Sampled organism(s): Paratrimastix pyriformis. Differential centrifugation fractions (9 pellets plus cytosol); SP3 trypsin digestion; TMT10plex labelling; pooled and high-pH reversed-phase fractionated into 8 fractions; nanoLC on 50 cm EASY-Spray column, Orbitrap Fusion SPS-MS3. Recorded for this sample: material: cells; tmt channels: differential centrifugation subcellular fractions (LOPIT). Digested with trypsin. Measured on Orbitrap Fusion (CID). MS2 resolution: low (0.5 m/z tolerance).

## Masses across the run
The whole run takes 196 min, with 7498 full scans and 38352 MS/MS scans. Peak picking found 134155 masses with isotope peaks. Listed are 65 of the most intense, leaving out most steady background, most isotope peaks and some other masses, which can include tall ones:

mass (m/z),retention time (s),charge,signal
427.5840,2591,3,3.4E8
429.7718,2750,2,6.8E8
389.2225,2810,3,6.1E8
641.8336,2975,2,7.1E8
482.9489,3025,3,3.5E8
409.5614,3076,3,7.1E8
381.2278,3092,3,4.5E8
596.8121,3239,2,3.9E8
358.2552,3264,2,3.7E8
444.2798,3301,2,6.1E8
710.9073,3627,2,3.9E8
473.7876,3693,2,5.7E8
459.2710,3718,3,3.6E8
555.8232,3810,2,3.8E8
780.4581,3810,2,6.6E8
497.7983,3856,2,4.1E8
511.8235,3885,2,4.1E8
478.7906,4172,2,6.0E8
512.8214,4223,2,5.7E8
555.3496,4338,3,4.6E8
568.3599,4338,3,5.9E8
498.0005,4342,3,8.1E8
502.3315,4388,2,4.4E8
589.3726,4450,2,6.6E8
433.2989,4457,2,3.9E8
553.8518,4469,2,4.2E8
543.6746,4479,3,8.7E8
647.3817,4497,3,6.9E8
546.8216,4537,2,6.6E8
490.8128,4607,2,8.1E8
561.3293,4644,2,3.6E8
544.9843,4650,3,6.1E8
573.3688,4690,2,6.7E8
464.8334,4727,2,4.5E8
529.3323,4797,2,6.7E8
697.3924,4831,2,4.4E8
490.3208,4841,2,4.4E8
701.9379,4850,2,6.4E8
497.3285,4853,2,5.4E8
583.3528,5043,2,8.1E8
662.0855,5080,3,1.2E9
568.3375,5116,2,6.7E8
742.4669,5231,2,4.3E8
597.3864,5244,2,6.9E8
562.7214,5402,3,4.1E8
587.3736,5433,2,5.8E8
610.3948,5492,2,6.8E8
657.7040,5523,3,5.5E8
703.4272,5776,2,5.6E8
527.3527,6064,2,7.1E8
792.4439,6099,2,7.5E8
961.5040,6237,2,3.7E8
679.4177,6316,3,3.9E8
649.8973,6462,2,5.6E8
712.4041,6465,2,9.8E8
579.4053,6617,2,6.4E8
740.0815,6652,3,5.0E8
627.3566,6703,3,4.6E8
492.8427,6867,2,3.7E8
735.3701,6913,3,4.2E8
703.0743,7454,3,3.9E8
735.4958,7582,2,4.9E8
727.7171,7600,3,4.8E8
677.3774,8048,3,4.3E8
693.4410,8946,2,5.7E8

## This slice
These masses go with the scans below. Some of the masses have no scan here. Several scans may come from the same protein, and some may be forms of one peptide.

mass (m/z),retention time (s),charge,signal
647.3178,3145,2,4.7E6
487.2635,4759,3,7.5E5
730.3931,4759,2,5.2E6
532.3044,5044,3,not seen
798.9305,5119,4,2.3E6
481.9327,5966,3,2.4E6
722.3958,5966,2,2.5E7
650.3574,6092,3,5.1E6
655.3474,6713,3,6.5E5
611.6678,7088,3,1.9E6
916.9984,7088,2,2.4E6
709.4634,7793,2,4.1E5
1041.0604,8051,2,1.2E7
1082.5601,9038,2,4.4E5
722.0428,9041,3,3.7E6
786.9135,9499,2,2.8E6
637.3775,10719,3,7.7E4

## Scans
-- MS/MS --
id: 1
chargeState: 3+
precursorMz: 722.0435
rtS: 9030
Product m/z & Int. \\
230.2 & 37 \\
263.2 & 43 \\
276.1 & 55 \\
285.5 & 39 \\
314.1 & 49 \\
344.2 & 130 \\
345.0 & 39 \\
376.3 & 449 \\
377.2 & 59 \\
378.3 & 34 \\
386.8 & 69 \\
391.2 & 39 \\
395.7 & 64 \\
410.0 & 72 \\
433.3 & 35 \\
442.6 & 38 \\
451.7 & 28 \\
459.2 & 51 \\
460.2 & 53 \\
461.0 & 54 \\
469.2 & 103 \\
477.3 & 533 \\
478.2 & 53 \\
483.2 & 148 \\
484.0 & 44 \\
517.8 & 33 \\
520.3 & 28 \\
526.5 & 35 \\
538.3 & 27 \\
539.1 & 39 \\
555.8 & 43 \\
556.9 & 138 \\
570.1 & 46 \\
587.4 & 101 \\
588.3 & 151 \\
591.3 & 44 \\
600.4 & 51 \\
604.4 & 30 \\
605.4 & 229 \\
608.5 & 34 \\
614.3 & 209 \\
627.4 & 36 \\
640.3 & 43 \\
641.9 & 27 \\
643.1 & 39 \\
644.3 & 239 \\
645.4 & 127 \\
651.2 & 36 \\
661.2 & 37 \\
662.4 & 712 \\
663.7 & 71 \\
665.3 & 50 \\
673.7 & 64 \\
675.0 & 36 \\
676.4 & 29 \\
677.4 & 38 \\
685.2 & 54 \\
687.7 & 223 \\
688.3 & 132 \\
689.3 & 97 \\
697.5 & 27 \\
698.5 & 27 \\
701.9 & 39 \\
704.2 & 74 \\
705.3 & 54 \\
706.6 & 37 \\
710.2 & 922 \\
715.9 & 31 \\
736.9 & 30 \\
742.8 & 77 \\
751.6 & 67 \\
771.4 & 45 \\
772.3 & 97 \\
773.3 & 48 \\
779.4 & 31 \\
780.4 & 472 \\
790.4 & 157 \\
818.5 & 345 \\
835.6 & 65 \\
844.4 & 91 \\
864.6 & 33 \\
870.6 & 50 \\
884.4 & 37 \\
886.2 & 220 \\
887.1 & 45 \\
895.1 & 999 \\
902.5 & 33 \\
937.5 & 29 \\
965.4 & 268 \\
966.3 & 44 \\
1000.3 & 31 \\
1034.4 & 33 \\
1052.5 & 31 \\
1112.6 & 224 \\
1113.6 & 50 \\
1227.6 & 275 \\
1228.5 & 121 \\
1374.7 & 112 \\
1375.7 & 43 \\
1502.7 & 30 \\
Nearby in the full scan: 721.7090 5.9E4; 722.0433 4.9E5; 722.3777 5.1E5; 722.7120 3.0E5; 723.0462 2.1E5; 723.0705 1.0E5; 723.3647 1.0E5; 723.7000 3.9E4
What each peak is:
m/z 376.3: y1 +K[TMT6plex]
m/z 477.3: y2 +T
m/z 605.4: y3 +Q
m/z 662.4: y4 +G
m/z 790.4: y5 +Q
m/z 469.2: y6++ +F
m/z 1052.5: y7 +D
m/z 600.4: y8++ +F
m/z 344.2: b1 +[TMT6plex]-N
m/z 588.3: b3 +PF
m/z 818.5: b5 +TE
m/z 965.4: b6 +F
m/z 483.2: b6++
m/z 1112.6: b7 +F
m/z 556.9: b7++
m/z 1227.6: b8 +D
m/z 614.3: b8++
m/z 1374.7: b9 +F
m/z 687.7: b9++
m/z 1502.7: b10 +Q
m/z 780.4: b11++ +G
m/z 844.4: b12++ +Q
m/z 895.1: b13++ +T
m/z 587.4: y3-H2O
m/z 644.3: y4-H2O
m/z 886.2: b13-H2O++
m/z 377.2: y1 13C
m/z 478.2: y2 13C
m/z 966.3: b6 13C
m/z 1113.6: b7 13C
m/z 1228.5: b8 13C
m/z 1375.7: b9 13C
Hits:
1) [TMT6plex]-NPFTEFFDFQGQTK[TMT6plex] | 0.99

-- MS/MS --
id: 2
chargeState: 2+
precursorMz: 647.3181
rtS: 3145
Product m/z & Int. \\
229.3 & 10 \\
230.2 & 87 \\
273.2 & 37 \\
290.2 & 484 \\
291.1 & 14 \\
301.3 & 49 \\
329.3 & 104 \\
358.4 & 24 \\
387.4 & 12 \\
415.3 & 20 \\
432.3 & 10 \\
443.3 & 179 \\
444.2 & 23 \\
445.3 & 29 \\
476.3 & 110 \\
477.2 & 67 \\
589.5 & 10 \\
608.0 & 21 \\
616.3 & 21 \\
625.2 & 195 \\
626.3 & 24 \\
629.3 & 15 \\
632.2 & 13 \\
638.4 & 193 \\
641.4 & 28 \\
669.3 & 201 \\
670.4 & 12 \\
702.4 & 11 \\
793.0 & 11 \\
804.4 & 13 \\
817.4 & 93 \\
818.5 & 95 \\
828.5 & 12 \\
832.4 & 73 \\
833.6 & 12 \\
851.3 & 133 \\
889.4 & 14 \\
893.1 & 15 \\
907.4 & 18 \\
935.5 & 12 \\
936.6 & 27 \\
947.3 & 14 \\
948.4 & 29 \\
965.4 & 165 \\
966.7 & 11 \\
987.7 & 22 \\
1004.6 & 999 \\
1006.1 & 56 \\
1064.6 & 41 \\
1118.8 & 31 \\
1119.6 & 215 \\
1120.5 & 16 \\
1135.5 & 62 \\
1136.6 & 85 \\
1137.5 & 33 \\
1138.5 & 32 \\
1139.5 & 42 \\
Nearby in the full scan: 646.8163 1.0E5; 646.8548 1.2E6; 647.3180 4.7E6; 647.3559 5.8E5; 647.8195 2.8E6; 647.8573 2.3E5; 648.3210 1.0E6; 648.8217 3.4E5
What each peak is:
m/z 290.2: y2 +DR
m/z 625.2: y5 +YGD
m/z 851.3: y7 +PE
m/z 965.4: y8 +N
m/z 329.3: b1 +[TMT6plex]-V
m/z 443.3: b2 +N
m/z 669.3: b4 +PE
m/z 832.4: b5 +Y
m/z 1004.6: b7 +GD
m/z 1119.6: b8 +D
m/z 273.2: y2-NH3
m/z 445.3: y4-NH3
m/z 948.4: y8-NH3
m/z 301.3: a1
m/z 641.4: a4
m/z 638.4: p-H2O++
m/z 626.3: y5 13C
m/z 670.4: b4 13C
m/z 833.6: b5 13C
m/z 1120.5: b8 13C
Hits:
1) [TMT6plex]-VNPEYGDDR | 0.99

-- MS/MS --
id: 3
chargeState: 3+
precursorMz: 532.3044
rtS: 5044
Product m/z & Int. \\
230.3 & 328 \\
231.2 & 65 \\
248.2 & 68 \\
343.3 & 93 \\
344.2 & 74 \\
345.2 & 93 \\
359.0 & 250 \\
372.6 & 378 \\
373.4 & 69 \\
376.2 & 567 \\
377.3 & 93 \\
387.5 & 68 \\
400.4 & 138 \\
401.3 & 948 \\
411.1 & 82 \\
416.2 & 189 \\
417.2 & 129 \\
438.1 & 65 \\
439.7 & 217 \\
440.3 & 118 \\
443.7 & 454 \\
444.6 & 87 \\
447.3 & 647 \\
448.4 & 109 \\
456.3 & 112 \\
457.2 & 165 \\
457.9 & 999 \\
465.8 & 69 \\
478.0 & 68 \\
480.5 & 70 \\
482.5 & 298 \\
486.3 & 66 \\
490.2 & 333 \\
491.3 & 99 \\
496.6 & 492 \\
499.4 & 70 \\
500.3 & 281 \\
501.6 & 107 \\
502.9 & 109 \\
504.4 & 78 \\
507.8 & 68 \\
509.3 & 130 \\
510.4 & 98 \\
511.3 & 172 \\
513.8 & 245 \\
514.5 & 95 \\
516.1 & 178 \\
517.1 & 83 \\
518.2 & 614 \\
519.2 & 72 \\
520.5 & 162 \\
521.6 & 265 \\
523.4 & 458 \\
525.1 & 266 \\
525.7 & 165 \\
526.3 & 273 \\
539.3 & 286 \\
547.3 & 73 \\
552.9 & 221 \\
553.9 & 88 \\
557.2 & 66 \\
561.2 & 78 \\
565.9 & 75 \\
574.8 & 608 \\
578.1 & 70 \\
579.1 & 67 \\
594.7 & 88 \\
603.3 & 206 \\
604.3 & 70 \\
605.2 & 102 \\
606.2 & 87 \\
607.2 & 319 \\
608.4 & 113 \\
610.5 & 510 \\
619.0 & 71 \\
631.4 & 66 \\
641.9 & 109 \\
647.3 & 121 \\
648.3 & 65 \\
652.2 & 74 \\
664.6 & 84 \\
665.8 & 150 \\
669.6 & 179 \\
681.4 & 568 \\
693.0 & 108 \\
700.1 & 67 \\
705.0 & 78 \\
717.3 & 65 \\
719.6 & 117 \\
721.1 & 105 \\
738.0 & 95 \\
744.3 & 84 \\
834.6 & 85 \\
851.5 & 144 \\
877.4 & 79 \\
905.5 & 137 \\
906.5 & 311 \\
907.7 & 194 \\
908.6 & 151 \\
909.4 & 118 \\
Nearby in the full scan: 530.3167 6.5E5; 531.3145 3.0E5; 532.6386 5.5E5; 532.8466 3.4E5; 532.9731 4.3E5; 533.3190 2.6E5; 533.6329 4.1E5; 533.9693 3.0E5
What each peak is:
m/z 376.2: y1 +K[TMT6plex]
m/z 447.3: y2 +A
m/z 518.2: y3 +A
m/z 681.4: y4 +Y
m/z 851.5: y6 +GL
m/z 345.2: b1 +[TMT6plex]-N[Deamidated]
m/z 607.2: b3 +YV
m/z 744.3: b4 +H
m/z 372.6: b4++
m/z 401.3: b5++ +G
m/z 457.9: b6++ +L
m/z 539.3: b7++ +Y
m/z 574.8: b8++ +A
m/z 610.5: b9++ +A
m/z 500.3: y3-H2O
m/z 490.2: b2-H2O
m/z 377.3: y1 13C
m/z 448.4: y2 13C
m/z 491.3: b2-H2O 13C
m/z 519.2: y3 13C
m/z 608.4: b3 13C
Hits:
1) [TMT6plex]-N[Deamidated]YVHGLYAAK[TMT6plex] | 0.95

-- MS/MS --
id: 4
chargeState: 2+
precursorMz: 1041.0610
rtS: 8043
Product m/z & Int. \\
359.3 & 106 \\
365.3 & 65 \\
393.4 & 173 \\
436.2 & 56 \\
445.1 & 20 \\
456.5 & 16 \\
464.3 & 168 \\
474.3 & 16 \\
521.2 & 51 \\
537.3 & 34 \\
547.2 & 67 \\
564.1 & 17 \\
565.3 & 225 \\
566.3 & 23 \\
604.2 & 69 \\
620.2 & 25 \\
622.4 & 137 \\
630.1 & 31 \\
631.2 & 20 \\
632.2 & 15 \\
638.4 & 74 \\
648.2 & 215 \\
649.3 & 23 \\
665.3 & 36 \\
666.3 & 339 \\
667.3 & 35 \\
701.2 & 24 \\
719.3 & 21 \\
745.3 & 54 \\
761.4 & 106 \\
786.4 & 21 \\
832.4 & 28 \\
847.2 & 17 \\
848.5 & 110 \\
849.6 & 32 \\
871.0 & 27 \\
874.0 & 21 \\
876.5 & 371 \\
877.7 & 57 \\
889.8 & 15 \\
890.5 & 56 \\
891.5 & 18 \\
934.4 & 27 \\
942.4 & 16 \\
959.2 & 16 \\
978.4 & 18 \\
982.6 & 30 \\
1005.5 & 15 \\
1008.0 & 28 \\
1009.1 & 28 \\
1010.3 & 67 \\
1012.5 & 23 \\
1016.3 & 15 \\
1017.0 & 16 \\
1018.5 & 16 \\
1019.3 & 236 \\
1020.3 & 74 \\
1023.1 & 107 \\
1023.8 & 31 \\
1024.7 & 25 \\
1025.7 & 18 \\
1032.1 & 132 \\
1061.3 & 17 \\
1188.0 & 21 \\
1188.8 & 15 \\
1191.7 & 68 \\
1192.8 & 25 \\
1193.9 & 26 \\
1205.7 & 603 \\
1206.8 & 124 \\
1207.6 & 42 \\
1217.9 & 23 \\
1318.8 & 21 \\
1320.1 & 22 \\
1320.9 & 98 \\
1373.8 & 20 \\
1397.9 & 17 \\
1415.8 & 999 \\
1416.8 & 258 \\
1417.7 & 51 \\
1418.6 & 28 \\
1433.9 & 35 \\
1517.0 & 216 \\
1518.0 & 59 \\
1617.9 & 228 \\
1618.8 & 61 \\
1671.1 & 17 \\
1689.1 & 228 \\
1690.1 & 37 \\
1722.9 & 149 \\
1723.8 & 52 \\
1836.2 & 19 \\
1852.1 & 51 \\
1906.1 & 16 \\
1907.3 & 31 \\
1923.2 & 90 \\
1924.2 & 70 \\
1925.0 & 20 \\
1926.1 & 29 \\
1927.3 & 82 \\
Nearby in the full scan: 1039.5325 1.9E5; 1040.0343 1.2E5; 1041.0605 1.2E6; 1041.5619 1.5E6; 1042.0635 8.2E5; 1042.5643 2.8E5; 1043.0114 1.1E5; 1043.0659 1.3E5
What each peak is:
m/z 359.3: y3 +LAR
m/z 648.2: y6 +SSD
m/z 761.4: y7 +I
m/z 890.5: y8 +E
m/z 1205.7: y11 +PAF
m/z 1318.8: y12 +I
m/z 1415.8: y13 +P
m/z 1517.0: y14 +T
m/z 1617.9: y15 +T
m/z 1689.1: y16 +A
m/z 393.4: b1 +[TMT6plex]-Y
m/z 464.3: b2 +A
m/z 565.3: b3 +T
m/z 666.3: b4 +T
m/z 876.5: b6 +PI
m/z 1191.7: b9 +PAF
m/z 1320.9: b10 +E
m/z 1433.9: b11 +I
m/z 1722.9: b14 +SSD
m/z 547.2: b3-H2O
m/z 745.3: b5-H2O
m/z 365.3: a1
m/z 436.2: a2
m/z 537.3: a3
m/z 638.4: a4
m/z 848.5: a6
m/z 1032.1: p-H2O++
m/z 566.3: b3 13C
m/z 649.3: y6 13C
m/z 667.3: b4 13C
m/z 891.5: y8 13C
m/z 1192.8: b9 13C
m/z 1206.8: y11 13C
m/z 1416.8: y13 13C
m/z 1518.0: y14 13C
m/z 1618.8: y15 13C
m/z 1690.1: y16 13C
m/z 1723.8: b14 13C
Hits:
1) [TMT6plex]-YATTPIPAFEISSDLAR | 0.99

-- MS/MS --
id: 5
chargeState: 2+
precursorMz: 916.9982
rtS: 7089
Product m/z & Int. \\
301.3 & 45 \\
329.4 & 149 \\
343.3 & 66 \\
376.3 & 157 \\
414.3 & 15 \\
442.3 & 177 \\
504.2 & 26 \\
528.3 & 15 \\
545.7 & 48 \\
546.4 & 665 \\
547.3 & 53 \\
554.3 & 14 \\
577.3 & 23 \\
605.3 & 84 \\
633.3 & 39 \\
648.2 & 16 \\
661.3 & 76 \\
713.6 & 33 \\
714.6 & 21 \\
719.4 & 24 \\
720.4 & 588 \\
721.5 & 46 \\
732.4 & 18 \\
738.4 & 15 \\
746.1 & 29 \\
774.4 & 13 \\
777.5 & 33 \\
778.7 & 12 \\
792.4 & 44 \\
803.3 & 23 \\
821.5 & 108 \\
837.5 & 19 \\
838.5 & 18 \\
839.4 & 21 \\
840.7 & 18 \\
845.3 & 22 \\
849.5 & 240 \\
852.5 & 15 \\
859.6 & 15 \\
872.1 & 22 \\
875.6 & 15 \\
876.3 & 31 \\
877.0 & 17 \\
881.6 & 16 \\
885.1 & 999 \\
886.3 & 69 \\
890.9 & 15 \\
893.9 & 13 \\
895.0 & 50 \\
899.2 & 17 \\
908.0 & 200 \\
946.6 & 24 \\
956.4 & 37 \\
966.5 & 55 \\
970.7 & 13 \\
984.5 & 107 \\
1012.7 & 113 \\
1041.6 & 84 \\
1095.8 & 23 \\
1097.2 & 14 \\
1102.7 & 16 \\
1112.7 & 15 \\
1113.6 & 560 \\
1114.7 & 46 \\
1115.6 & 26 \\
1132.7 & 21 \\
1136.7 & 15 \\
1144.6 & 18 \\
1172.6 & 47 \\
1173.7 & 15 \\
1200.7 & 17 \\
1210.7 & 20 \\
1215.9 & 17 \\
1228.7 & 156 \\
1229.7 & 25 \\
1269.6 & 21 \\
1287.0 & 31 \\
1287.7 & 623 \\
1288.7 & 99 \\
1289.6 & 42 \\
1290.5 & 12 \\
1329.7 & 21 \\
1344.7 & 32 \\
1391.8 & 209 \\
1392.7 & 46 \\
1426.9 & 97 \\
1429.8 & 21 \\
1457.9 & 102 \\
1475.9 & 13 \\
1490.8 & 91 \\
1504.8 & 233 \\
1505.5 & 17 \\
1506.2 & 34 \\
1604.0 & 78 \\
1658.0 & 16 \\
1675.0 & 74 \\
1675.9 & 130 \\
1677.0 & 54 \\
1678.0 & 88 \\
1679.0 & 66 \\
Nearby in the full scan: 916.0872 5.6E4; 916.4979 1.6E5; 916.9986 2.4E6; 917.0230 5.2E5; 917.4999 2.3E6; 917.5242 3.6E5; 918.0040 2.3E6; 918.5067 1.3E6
What each peak is:
m/z 376.3: y1 +K[TMT6plex]
m/z 546.4: y3 +GL
m/z 792.4: y5 +MD
m/z 849.5: y6 +G
m/z 1012.7: y7 +Y
m/z 1113.6: y8 +T
m/z 1228.7: y9 +D
m/z 1391.8: y10 +Y
m/z 1504.8: y11 +I
m/z 329.4: b1 +[TMT6plex]-V
m/z 442.3: b2 +I
m/z 605.3: b3 +Y
m/z 720.4: b4 +D
m/z 821.5: b5 +T
m/z 984.5: b6 +Y
m/z 1041.6: b7 +G
m/z 1172.6: b8 +M
m/z 1287.7: b9 +D
m/z 1344.7: b10 +G
m/z 1457.9: b11 +L
m/z 966.5: b6-H2O
m/z 1269.6: b9-H2O
m/z 301.3: a1
m/z 1429.8: a11
m/z 908.0: p-H2O++
m/z 547.3: y3 13C
m/z 721.5: b4 13C
m/z 1114.7: y8 13C
m/z 1173.7: b8 13C
m/z 1229.7: y9 13C
m/z 1288.7: b9 13C
m/z 1392.7: y10 13C
Hits:
1) [TMT6plex]-VIYDTYGMDGLK[TMT6plex] | 0.99

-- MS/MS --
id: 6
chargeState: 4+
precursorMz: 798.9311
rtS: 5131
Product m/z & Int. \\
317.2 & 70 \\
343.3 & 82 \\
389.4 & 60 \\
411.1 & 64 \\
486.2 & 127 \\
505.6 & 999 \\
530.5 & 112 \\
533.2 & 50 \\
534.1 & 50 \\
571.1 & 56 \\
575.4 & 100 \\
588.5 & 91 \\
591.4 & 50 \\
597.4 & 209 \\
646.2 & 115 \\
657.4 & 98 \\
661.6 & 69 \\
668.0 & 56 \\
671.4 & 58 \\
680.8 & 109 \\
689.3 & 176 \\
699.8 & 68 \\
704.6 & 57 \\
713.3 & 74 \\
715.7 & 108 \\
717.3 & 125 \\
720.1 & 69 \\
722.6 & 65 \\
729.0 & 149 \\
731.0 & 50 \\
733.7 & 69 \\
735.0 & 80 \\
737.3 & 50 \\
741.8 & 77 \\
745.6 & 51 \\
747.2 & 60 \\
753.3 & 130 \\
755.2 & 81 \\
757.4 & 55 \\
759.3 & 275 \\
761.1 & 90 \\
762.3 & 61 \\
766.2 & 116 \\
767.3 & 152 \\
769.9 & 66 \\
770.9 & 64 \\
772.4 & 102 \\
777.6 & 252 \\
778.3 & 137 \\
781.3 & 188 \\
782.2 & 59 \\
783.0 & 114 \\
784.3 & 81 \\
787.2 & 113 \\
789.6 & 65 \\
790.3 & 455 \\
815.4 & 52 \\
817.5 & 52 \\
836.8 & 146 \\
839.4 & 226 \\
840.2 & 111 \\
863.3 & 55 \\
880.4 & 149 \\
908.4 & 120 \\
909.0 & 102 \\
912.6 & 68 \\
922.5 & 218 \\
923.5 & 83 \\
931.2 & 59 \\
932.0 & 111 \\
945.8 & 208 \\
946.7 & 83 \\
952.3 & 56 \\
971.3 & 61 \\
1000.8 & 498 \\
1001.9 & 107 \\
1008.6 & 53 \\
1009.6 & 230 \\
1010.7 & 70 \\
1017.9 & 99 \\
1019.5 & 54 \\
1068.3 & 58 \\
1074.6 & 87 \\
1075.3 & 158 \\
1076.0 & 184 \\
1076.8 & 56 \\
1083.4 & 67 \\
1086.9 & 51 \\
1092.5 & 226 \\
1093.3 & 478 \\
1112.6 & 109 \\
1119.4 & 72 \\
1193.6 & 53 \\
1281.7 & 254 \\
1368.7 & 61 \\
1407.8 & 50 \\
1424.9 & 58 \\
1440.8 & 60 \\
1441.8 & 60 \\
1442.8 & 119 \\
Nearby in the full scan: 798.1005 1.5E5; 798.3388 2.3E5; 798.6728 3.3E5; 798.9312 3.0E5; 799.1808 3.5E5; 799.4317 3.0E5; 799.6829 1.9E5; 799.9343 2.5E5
What each peak is:
m/z 815.4: y6
m/z 912.6: y7 +P
m/z 1009.6: y8 +P
m/z 505.6: y8++
m/z 1193.6: y10 +PS
m/z 597.4: y10++
m/z 922.5: y24+++
m/z 530.5: b7++
m/z 836.8: b13++
m/z 880.4: b14++ +S
m/z 908.4: b15++ +G
m/z 1000.8: b17++ +PS
m/z 1092.5: b19++ +PS
m/z 1010.7: y8 13C
Hits:
1) [TMT6plex]-AAGAAMK[TMT6plex]PEPASMSGPSPSPPPAEAAK[TMT6plex] | 0.90

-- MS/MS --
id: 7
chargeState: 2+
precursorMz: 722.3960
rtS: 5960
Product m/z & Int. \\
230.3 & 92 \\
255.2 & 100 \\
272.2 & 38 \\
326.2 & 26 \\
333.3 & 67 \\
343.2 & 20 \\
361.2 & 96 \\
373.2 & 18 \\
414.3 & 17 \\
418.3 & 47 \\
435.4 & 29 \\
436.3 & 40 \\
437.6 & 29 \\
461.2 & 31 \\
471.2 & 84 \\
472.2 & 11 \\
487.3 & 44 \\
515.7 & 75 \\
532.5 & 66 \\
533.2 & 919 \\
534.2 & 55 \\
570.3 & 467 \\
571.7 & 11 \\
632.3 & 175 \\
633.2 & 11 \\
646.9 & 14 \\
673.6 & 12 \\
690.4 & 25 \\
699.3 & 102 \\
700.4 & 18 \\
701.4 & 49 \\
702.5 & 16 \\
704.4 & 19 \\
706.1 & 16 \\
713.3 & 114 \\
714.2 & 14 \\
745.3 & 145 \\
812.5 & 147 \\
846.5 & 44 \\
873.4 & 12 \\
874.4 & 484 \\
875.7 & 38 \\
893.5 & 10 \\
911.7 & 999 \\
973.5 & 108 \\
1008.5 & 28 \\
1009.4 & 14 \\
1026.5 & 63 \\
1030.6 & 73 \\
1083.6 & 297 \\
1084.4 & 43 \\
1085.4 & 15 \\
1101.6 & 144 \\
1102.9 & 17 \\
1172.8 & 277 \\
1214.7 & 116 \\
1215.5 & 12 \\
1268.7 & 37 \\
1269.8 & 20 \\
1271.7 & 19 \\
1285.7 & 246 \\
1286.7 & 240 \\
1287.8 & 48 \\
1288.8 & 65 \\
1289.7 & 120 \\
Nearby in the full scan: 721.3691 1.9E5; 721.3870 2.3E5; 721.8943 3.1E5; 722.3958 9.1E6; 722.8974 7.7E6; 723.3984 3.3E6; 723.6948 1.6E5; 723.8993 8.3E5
What each peak is:
m/z 272.2: y2 +PR
m/z 343.2: y3 +A
m/z 471.2: y5 +GA
m/z 570.3: y6 +V
m/z 699.3: y7 +E
m/z 812.5: y8 +L
m/z 911.7: y9 +V
m/z 1026.5: y10 +D
m/z 1083.6: y11 +G
m/z 361.2: b1 +[TMT6plex]-M
m/z 418.3: b2 +G
m/z 533.2: b3 +D
m/z 632.3: b4 +V
m/z 745.3: b5 +L
m/z 874.4: b6 +E
m/z 973.5: b7 +V
m/z 1030.6: b8 +G
m/z 1101.6: b9 +A
m/z 1172.8: b10 +A
m/z 255.2: y2-NH3
m/z 326.2: y3-NH3
m/z 893.5: y9-H2O
m/z 1008.5: y10-H2O
m/z 333.3: a1
m/z 846.5: a6
m/z 713.3: p-H2O++
m/z 472.2: y5 13C
m/z 534.2: b3 13C
m/z 633.2: b4 13C
m/z 700.4: y7 13C
m/z 1084.4: y11 13C
Hits:
1) [TMT6plex]-MGDVLEVGAAPR | 0.99

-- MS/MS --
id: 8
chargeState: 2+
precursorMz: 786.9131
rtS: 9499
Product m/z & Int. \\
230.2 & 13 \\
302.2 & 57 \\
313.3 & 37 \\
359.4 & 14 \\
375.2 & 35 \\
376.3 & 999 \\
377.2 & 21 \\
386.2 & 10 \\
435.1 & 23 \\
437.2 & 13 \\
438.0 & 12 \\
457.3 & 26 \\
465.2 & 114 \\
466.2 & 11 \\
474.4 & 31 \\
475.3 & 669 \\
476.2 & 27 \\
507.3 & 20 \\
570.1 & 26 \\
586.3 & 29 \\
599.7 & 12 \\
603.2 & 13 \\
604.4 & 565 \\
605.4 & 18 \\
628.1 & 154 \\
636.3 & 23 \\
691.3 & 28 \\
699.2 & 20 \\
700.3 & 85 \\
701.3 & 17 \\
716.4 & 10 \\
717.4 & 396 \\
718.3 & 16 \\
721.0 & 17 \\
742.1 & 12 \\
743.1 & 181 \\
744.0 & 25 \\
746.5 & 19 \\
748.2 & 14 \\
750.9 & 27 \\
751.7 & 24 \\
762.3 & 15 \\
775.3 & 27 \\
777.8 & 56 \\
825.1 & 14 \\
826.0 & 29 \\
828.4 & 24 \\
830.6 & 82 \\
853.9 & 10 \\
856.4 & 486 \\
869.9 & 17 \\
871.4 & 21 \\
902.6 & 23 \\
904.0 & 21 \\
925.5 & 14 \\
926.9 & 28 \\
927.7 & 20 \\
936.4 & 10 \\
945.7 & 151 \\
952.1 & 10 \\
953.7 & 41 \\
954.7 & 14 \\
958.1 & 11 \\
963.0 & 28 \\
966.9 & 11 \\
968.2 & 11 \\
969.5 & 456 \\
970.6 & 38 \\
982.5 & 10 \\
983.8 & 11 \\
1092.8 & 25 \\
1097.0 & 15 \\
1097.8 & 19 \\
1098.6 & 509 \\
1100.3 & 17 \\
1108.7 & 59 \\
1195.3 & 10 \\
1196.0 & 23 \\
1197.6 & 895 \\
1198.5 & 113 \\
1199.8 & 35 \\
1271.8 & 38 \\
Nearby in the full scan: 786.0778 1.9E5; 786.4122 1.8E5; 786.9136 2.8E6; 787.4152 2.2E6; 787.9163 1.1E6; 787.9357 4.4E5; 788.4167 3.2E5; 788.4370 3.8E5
What each peak is:
m/z 376.3: y1 +K[TMT6plex]
m/z 475.3: y2 +V
m/z 604.4: y3 +E
m/z 717.4: y4 +L
m/z 830.6: y5 +I
m/z 945.7: y6 +D
m/z 1108.7: y7 +Y
m/z 1271.8: y8 +Y
m/z 636.3: y8++
m/z 302.2: b2 +[Acetyl]-MQ
m/z 465.2: b3 +Y
m/z 628.1: b4 +Y
m/z 743.1: b5 +D
m/z 856.4: b6 +I
m/z 969.5: b7 +L
m/z 1098.6: b8 +E
m/z 1197.6: b9 +V
m/z 457.3: y2-H2O
m/z 586.3: y3-H2O
m/z 828.4: a6
m/z 700.3: y9++ or y4-NH3
m/z 377.2: y1 13C
m/z 466.2: b3 13C
m/z 476.2: y2 13C
m/z 605.4: y3 13C
m/z 718.3: y4 13C
m/z 744.0: b5 13C
m/z 970.6: b7 13C
m/z 1198.5: b9 13C
Hits:
1) [Acetyl]-MQYYDILEVK[TMT6plex] | 0.99

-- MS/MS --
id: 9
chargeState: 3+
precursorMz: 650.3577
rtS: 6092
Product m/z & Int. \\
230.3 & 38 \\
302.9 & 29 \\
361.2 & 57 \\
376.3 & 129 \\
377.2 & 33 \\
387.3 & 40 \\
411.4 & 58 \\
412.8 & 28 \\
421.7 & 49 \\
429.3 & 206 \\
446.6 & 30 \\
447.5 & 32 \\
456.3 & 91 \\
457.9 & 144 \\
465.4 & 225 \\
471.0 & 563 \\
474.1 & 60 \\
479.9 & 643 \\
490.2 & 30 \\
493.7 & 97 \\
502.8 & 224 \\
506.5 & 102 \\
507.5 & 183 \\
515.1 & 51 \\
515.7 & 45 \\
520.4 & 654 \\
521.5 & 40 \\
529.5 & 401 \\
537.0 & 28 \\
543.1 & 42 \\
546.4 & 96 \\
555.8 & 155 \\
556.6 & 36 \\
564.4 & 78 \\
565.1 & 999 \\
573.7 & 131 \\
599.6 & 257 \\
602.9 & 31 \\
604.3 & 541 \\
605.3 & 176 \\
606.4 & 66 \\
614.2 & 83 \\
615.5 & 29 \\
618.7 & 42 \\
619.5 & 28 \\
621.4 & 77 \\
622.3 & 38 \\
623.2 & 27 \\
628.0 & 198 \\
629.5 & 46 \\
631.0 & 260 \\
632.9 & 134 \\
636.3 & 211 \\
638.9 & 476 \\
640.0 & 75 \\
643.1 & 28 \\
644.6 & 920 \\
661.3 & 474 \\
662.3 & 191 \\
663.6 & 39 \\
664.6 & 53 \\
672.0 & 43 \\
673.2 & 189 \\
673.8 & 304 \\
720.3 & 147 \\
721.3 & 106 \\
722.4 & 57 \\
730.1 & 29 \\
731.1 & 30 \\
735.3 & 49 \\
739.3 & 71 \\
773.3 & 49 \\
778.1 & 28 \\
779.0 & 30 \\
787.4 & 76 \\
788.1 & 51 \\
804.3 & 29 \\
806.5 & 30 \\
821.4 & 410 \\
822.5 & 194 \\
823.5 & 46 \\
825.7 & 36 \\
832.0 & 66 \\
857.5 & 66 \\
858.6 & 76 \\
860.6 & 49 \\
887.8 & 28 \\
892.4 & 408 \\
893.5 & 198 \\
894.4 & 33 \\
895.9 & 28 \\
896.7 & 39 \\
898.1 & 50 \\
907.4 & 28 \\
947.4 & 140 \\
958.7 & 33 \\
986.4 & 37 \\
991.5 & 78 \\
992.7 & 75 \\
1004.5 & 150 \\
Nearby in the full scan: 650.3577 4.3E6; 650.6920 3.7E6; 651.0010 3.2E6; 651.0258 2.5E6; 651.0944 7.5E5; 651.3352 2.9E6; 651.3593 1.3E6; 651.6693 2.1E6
What each peak is:
m/z 376.3: y1 +K[TMT6plex]
m/z 604.3: y3 +PM
m/z 661.3: y4 +G
m/z 821.4: y5 +C[Carbamidomethyl]
m/z 892.4: y6 +A
m/z 991.5: y7 +V
m/z 621.4: b3 +[TMT6plex]-FLM
m/z 720.3: b4 +V
m/z 857.5: b5 +H
m/z 429.3: b5++
m/z 479.9: b6++ +T
m/z 529.5: b7++ +V
m/z 565.1: b8++ +A
m/z 673.8: b10++ +C[Carbamidomethyl]G
m/z 471.0: b6-H2O++
m/z 520.4: b7-H2O++
m/z 555.8: b8-H2O++
m/z 605.3: y3 13C
m/z 622.3: b3 13C
m/z 662.3: y4 13C
m/z 822.5: y5 13C
m/z 893.5: y6 13C
Hits:
1) [TMT6plex]-FLMVHTVAC[Carbamidomethyl]GPMK[TMT6plex] | 0.99

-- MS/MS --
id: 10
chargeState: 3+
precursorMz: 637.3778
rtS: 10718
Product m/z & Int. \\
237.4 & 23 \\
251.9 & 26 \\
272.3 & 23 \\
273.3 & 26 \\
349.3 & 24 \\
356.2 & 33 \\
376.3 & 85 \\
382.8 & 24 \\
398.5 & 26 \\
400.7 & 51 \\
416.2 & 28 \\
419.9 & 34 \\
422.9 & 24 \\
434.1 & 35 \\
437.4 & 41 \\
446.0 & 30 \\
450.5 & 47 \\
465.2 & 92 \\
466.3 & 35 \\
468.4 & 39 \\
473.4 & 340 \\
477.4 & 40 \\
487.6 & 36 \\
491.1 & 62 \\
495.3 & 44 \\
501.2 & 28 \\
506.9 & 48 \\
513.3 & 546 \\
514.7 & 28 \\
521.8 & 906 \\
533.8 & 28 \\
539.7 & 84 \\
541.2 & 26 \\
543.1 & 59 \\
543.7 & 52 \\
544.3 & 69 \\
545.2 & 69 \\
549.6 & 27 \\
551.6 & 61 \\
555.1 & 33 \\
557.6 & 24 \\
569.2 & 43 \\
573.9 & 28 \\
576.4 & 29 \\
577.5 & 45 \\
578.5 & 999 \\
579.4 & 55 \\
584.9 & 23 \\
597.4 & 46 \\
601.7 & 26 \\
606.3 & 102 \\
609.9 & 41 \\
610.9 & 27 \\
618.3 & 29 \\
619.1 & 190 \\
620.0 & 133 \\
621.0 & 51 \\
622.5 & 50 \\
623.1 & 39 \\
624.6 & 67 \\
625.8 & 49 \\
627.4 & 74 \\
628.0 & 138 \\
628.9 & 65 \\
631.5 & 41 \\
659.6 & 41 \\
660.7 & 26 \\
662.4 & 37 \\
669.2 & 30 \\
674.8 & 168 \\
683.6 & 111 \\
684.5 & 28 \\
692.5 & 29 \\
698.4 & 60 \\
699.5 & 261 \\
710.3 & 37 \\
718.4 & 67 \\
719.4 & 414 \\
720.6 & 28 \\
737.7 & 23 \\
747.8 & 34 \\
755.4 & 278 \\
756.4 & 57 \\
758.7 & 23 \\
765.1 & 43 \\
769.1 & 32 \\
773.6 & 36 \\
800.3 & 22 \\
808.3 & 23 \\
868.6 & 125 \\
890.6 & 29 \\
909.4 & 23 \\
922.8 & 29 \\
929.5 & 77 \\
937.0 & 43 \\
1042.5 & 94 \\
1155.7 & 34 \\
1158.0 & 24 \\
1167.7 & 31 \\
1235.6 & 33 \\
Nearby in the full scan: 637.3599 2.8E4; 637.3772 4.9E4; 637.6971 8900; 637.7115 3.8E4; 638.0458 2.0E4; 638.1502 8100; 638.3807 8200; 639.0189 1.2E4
What each peak is: none
Hits: no reliable match

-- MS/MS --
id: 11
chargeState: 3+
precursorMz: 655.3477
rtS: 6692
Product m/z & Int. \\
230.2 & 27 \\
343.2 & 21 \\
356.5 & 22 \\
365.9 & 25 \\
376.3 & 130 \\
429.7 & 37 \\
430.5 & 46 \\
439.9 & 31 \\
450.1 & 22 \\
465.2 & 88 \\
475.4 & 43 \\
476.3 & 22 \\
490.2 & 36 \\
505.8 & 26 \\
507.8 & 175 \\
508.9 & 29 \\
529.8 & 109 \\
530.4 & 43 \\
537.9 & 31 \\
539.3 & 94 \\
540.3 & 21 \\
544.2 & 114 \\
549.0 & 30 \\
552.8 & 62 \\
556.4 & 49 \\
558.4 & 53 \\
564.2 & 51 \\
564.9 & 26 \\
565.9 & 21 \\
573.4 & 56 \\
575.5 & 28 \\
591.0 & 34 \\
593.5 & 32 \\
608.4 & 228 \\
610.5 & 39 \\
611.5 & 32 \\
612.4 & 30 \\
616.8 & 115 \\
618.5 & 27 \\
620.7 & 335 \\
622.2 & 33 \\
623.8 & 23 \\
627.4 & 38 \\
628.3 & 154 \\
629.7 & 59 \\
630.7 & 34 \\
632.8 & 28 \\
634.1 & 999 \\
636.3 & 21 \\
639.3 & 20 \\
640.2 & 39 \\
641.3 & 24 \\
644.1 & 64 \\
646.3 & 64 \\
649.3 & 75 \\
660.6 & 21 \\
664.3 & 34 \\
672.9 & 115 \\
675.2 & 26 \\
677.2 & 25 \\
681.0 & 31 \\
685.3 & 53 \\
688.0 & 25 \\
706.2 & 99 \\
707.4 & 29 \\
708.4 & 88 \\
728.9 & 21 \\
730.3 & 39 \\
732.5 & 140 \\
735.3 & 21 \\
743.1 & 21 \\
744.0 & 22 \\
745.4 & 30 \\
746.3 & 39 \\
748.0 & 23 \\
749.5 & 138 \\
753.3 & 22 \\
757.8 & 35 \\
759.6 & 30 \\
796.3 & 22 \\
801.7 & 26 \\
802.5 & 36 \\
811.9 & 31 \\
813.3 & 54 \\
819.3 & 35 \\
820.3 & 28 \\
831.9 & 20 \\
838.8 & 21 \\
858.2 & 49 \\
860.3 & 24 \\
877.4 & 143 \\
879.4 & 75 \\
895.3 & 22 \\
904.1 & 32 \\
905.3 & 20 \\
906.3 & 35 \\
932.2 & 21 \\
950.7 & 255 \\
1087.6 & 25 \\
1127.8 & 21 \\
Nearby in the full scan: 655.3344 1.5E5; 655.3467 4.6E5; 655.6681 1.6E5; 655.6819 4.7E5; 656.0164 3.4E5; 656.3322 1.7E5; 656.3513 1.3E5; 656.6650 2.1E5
What each peak is:
m/z 620.7: y6
m/z 749.5: y7 +E
m/z 877.4: y8 +Q
m/z 507.8: y9++ +H
m/z 616.8: y11++ +FA
m/z 732.5: b4
m/z 950.7: b6 +FA
m/z 1087.6: b7 +H
m/z 544.2: b7++
m/z 708.4: b10++ +QEA
Hits:
1) [TMT6plex]-IFLEFAHQEAVM[Oxidation]AGR | 0.99

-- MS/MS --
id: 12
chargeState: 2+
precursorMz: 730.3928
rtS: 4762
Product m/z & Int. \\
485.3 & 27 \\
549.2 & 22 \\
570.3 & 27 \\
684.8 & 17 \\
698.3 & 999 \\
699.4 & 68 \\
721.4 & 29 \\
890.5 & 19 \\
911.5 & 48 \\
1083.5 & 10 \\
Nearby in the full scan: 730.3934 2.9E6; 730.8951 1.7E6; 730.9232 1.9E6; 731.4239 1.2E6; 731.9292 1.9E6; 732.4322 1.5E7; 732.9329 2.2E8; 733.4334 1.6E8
Compared with scan 7, this peptide measures about 15.99 Da heavier. The peaks in common include scan 7's y6, y9 and y11. Shifted by that mass: scan 7's b3 to 549.2, b6 to 890.5.
What each peak is:
m/z 570.3: y6
m/z 911.5: y9 +VLE
m/z 1083.5: y11 +GD
m/z 549.2: b3 +[TMT6plex]-M[Oxidation]GD
m/z 890.5: b6 +VLE
m/z 721.4: p-H2O++
Hits:
1) [TMT6plex]-M[Oxidation]GDVLEVGAAPR | 0.90

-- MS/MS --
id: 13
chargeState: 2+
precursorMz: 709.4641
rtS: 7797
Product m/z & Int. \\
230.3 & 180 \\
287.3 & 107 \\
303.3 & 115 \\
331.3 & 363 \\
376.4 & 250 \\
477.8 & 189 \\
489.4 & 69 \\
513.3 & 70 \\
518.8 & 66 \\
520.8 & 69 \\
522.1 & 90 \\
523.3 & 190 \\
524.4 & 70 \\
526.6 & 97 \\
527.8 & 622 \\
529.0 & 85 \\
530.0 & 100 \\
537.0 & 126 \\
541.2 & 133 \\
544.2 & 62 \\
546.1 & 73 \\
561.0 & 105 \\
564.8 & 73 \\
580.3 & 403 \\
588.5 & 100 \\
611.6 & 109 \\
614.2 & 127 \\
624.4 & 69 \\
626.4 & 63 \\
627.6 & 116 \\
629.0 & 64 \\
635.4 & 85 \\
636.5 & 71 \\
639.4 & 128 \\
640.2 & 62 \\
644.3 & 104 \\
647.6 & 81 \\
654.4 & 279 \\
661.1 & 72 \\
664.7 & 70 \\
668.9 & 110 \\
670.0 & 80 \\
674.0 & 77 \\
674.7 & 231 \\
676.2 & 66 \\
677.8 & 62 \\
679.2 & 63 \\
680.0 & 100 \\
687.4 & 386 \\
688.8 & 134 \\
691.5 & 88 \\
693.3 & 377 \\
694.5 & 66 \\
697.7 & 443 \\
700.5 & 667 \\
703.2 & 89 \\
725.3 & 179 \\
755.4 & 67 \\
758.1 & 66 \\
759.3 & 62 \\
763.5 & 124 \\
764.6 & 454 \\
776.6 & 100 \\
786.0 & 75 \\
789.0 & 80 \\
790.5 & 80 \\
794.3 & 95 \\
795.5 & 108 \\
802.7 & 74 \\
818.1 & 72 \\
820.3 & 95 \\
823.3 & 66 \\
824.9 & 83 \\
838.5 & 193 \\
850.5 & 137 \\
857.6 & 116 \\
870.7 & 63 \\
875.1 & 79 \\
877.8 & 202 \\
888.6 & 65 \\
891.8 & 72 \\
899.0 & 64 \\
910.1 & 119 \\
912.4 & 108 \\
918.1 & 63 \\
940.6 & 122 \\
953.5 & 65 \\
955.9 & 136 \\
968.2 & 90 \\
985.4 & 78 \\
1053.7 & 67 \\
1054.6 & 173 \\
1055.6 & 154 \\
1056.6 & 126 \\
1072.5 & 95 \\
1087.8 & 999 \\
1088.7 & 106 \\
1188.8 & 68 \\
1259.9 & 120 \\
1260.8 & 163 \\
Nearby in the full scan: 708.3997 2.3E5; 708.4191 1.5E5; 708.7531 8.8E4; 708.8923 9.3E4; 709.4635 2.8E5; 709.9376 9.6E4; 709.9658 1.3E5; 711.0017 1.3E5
What each peak is:
m/z 376.4: y1 +K[TMT6plex]
m/z 580.3: y3 +GF
m/z 693.3: y4 +L
m/z 764.6: y5 +A
m/z 1087.8: y8 +PLI
m/z 331.3: b1 +[TMT6plex]-T
m/z 541.2: b3 +PL
m/z 654.4: b4 +I
m/z 725.3: b5 +A
m/z 838.5: b6 +L
m/z 303.3: a1
m/z 513.3: a3
m/z 626.4: a4
m/z 523.3: y2 or b3-H2O
m/z 700.5: p-H2O++
m/z 694.5: y4 13C
m/z 1088.7: y8 13C
Hits:
1) [TMT6plex]-TPLIALGFK[TMT6plex] | 0.99

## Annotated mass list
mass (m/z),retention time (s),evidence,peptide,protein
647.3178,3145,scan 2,[TMT6plex]-VNPEYGDDR,Plant auxin-responsive GH3 (A0ABQ8UTE5)
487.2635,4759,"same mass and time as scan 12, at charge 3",[TMT6plex]-M[Oxidation]GDVLEVGAAPR,Plant auxin-responsive GH3 (A0ABQ8UTE5)
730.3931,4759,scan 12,[TMT6plex]-M[Oxidation]GDVLEVGAAPR,Plant auxin-responsive GH3 (A0ABQ8UTE5)
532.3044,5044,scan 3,[TMT6plex]-N[Deamidated]YVHGLYAAK[TMT6plex],Plant auxin-responsive GH3 (A0ABQ8UTE5)
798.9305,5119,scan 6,[TMT6plex]-AAGAAMK[TMT6plex]PEPASMSGPSPSPPPAEAAK[TMT6plex],Plant auxin-responsive GH3 (A0ABQ8UTE5)
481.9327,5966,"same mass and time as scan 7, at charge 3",[TMT6plex]-MGDVLEVGAAPR,Plant auxin-responsive GH3 (A0ABQ8UTE5)
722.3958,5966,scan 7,[TMT6plex]-MGDVLEVGAAPR,Plant auxin-responsive GH3 (A0ABQ8UTE5)
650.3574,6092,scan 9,[TMT6plex]-FLMVHTVAC[Carbamidomethyl]GPMK[TMT6plex],Plant auxin-responsive GH3 (A0ABQ8UTE5)
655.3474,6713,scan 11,[TMT6plex]-IFLEFAHQEAVM[Oxidation]AGR,Plant auxin-responsive GH3 (A0ABQ8UTE5)
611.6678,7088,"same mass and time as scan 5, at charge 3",[TMT6plex]-VIYDTYGMDGLK[TMT6plex],Heat shock protein 40 (A0ABQ8USC3)
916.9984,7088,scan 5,[TMT6plex]-VIYDTYGMDGLK[TMT6plex],Heat shock protein 40 (A0ABQ8USC3)
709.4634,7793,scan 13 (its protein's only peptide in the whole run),[TMT6plex]-TPLIALGFK[TMT6plex],Multidrug resistance-associated protein (A0ABQ8UQM7) (rests on one peptide)
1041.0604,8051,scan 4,[TMT6plex]-YATTPIPAFEISSDLAR,Plant auxin-responsive GH3 (A0ABQ8UTE5)
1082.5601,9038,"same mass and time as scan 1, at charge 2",[TMT6plex]-NPFTEFFDFQGQTK[TMT6plex],Heat shock protein 40 (A0ABQ8USC3)
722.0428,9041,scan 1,[TMT6plex]-NPFTEFFDFQGQTK[TMT6plex],Heat shock protein 40 (A0ABQ8USC3)
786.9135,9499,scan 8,[Acetyl]-MQYYDILEVK[TMT6plex],Heat shock protein 40 (A0ABQ8USC3)
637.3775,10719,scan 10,not assigned,-

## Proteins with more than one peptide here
- Scans 1, 5 and 8: 3 peptides of Heat shock protein 40 (PAPYR_1855, A0ABQ8USC3). These scans cover residues 1-10, 62-73 and 105-118 of its 355 residues.
- Scans 2, 3, 4, 6, 7, 9, 11 and 12: 7 peptides of Plant auxin-responsive GH3 (PAPYR_1799, A0ABQ8UTE5). These scans cover residues 201-227, 322-334, 423-434, 500-514, 534-542 and 600-626 of its 628 residues.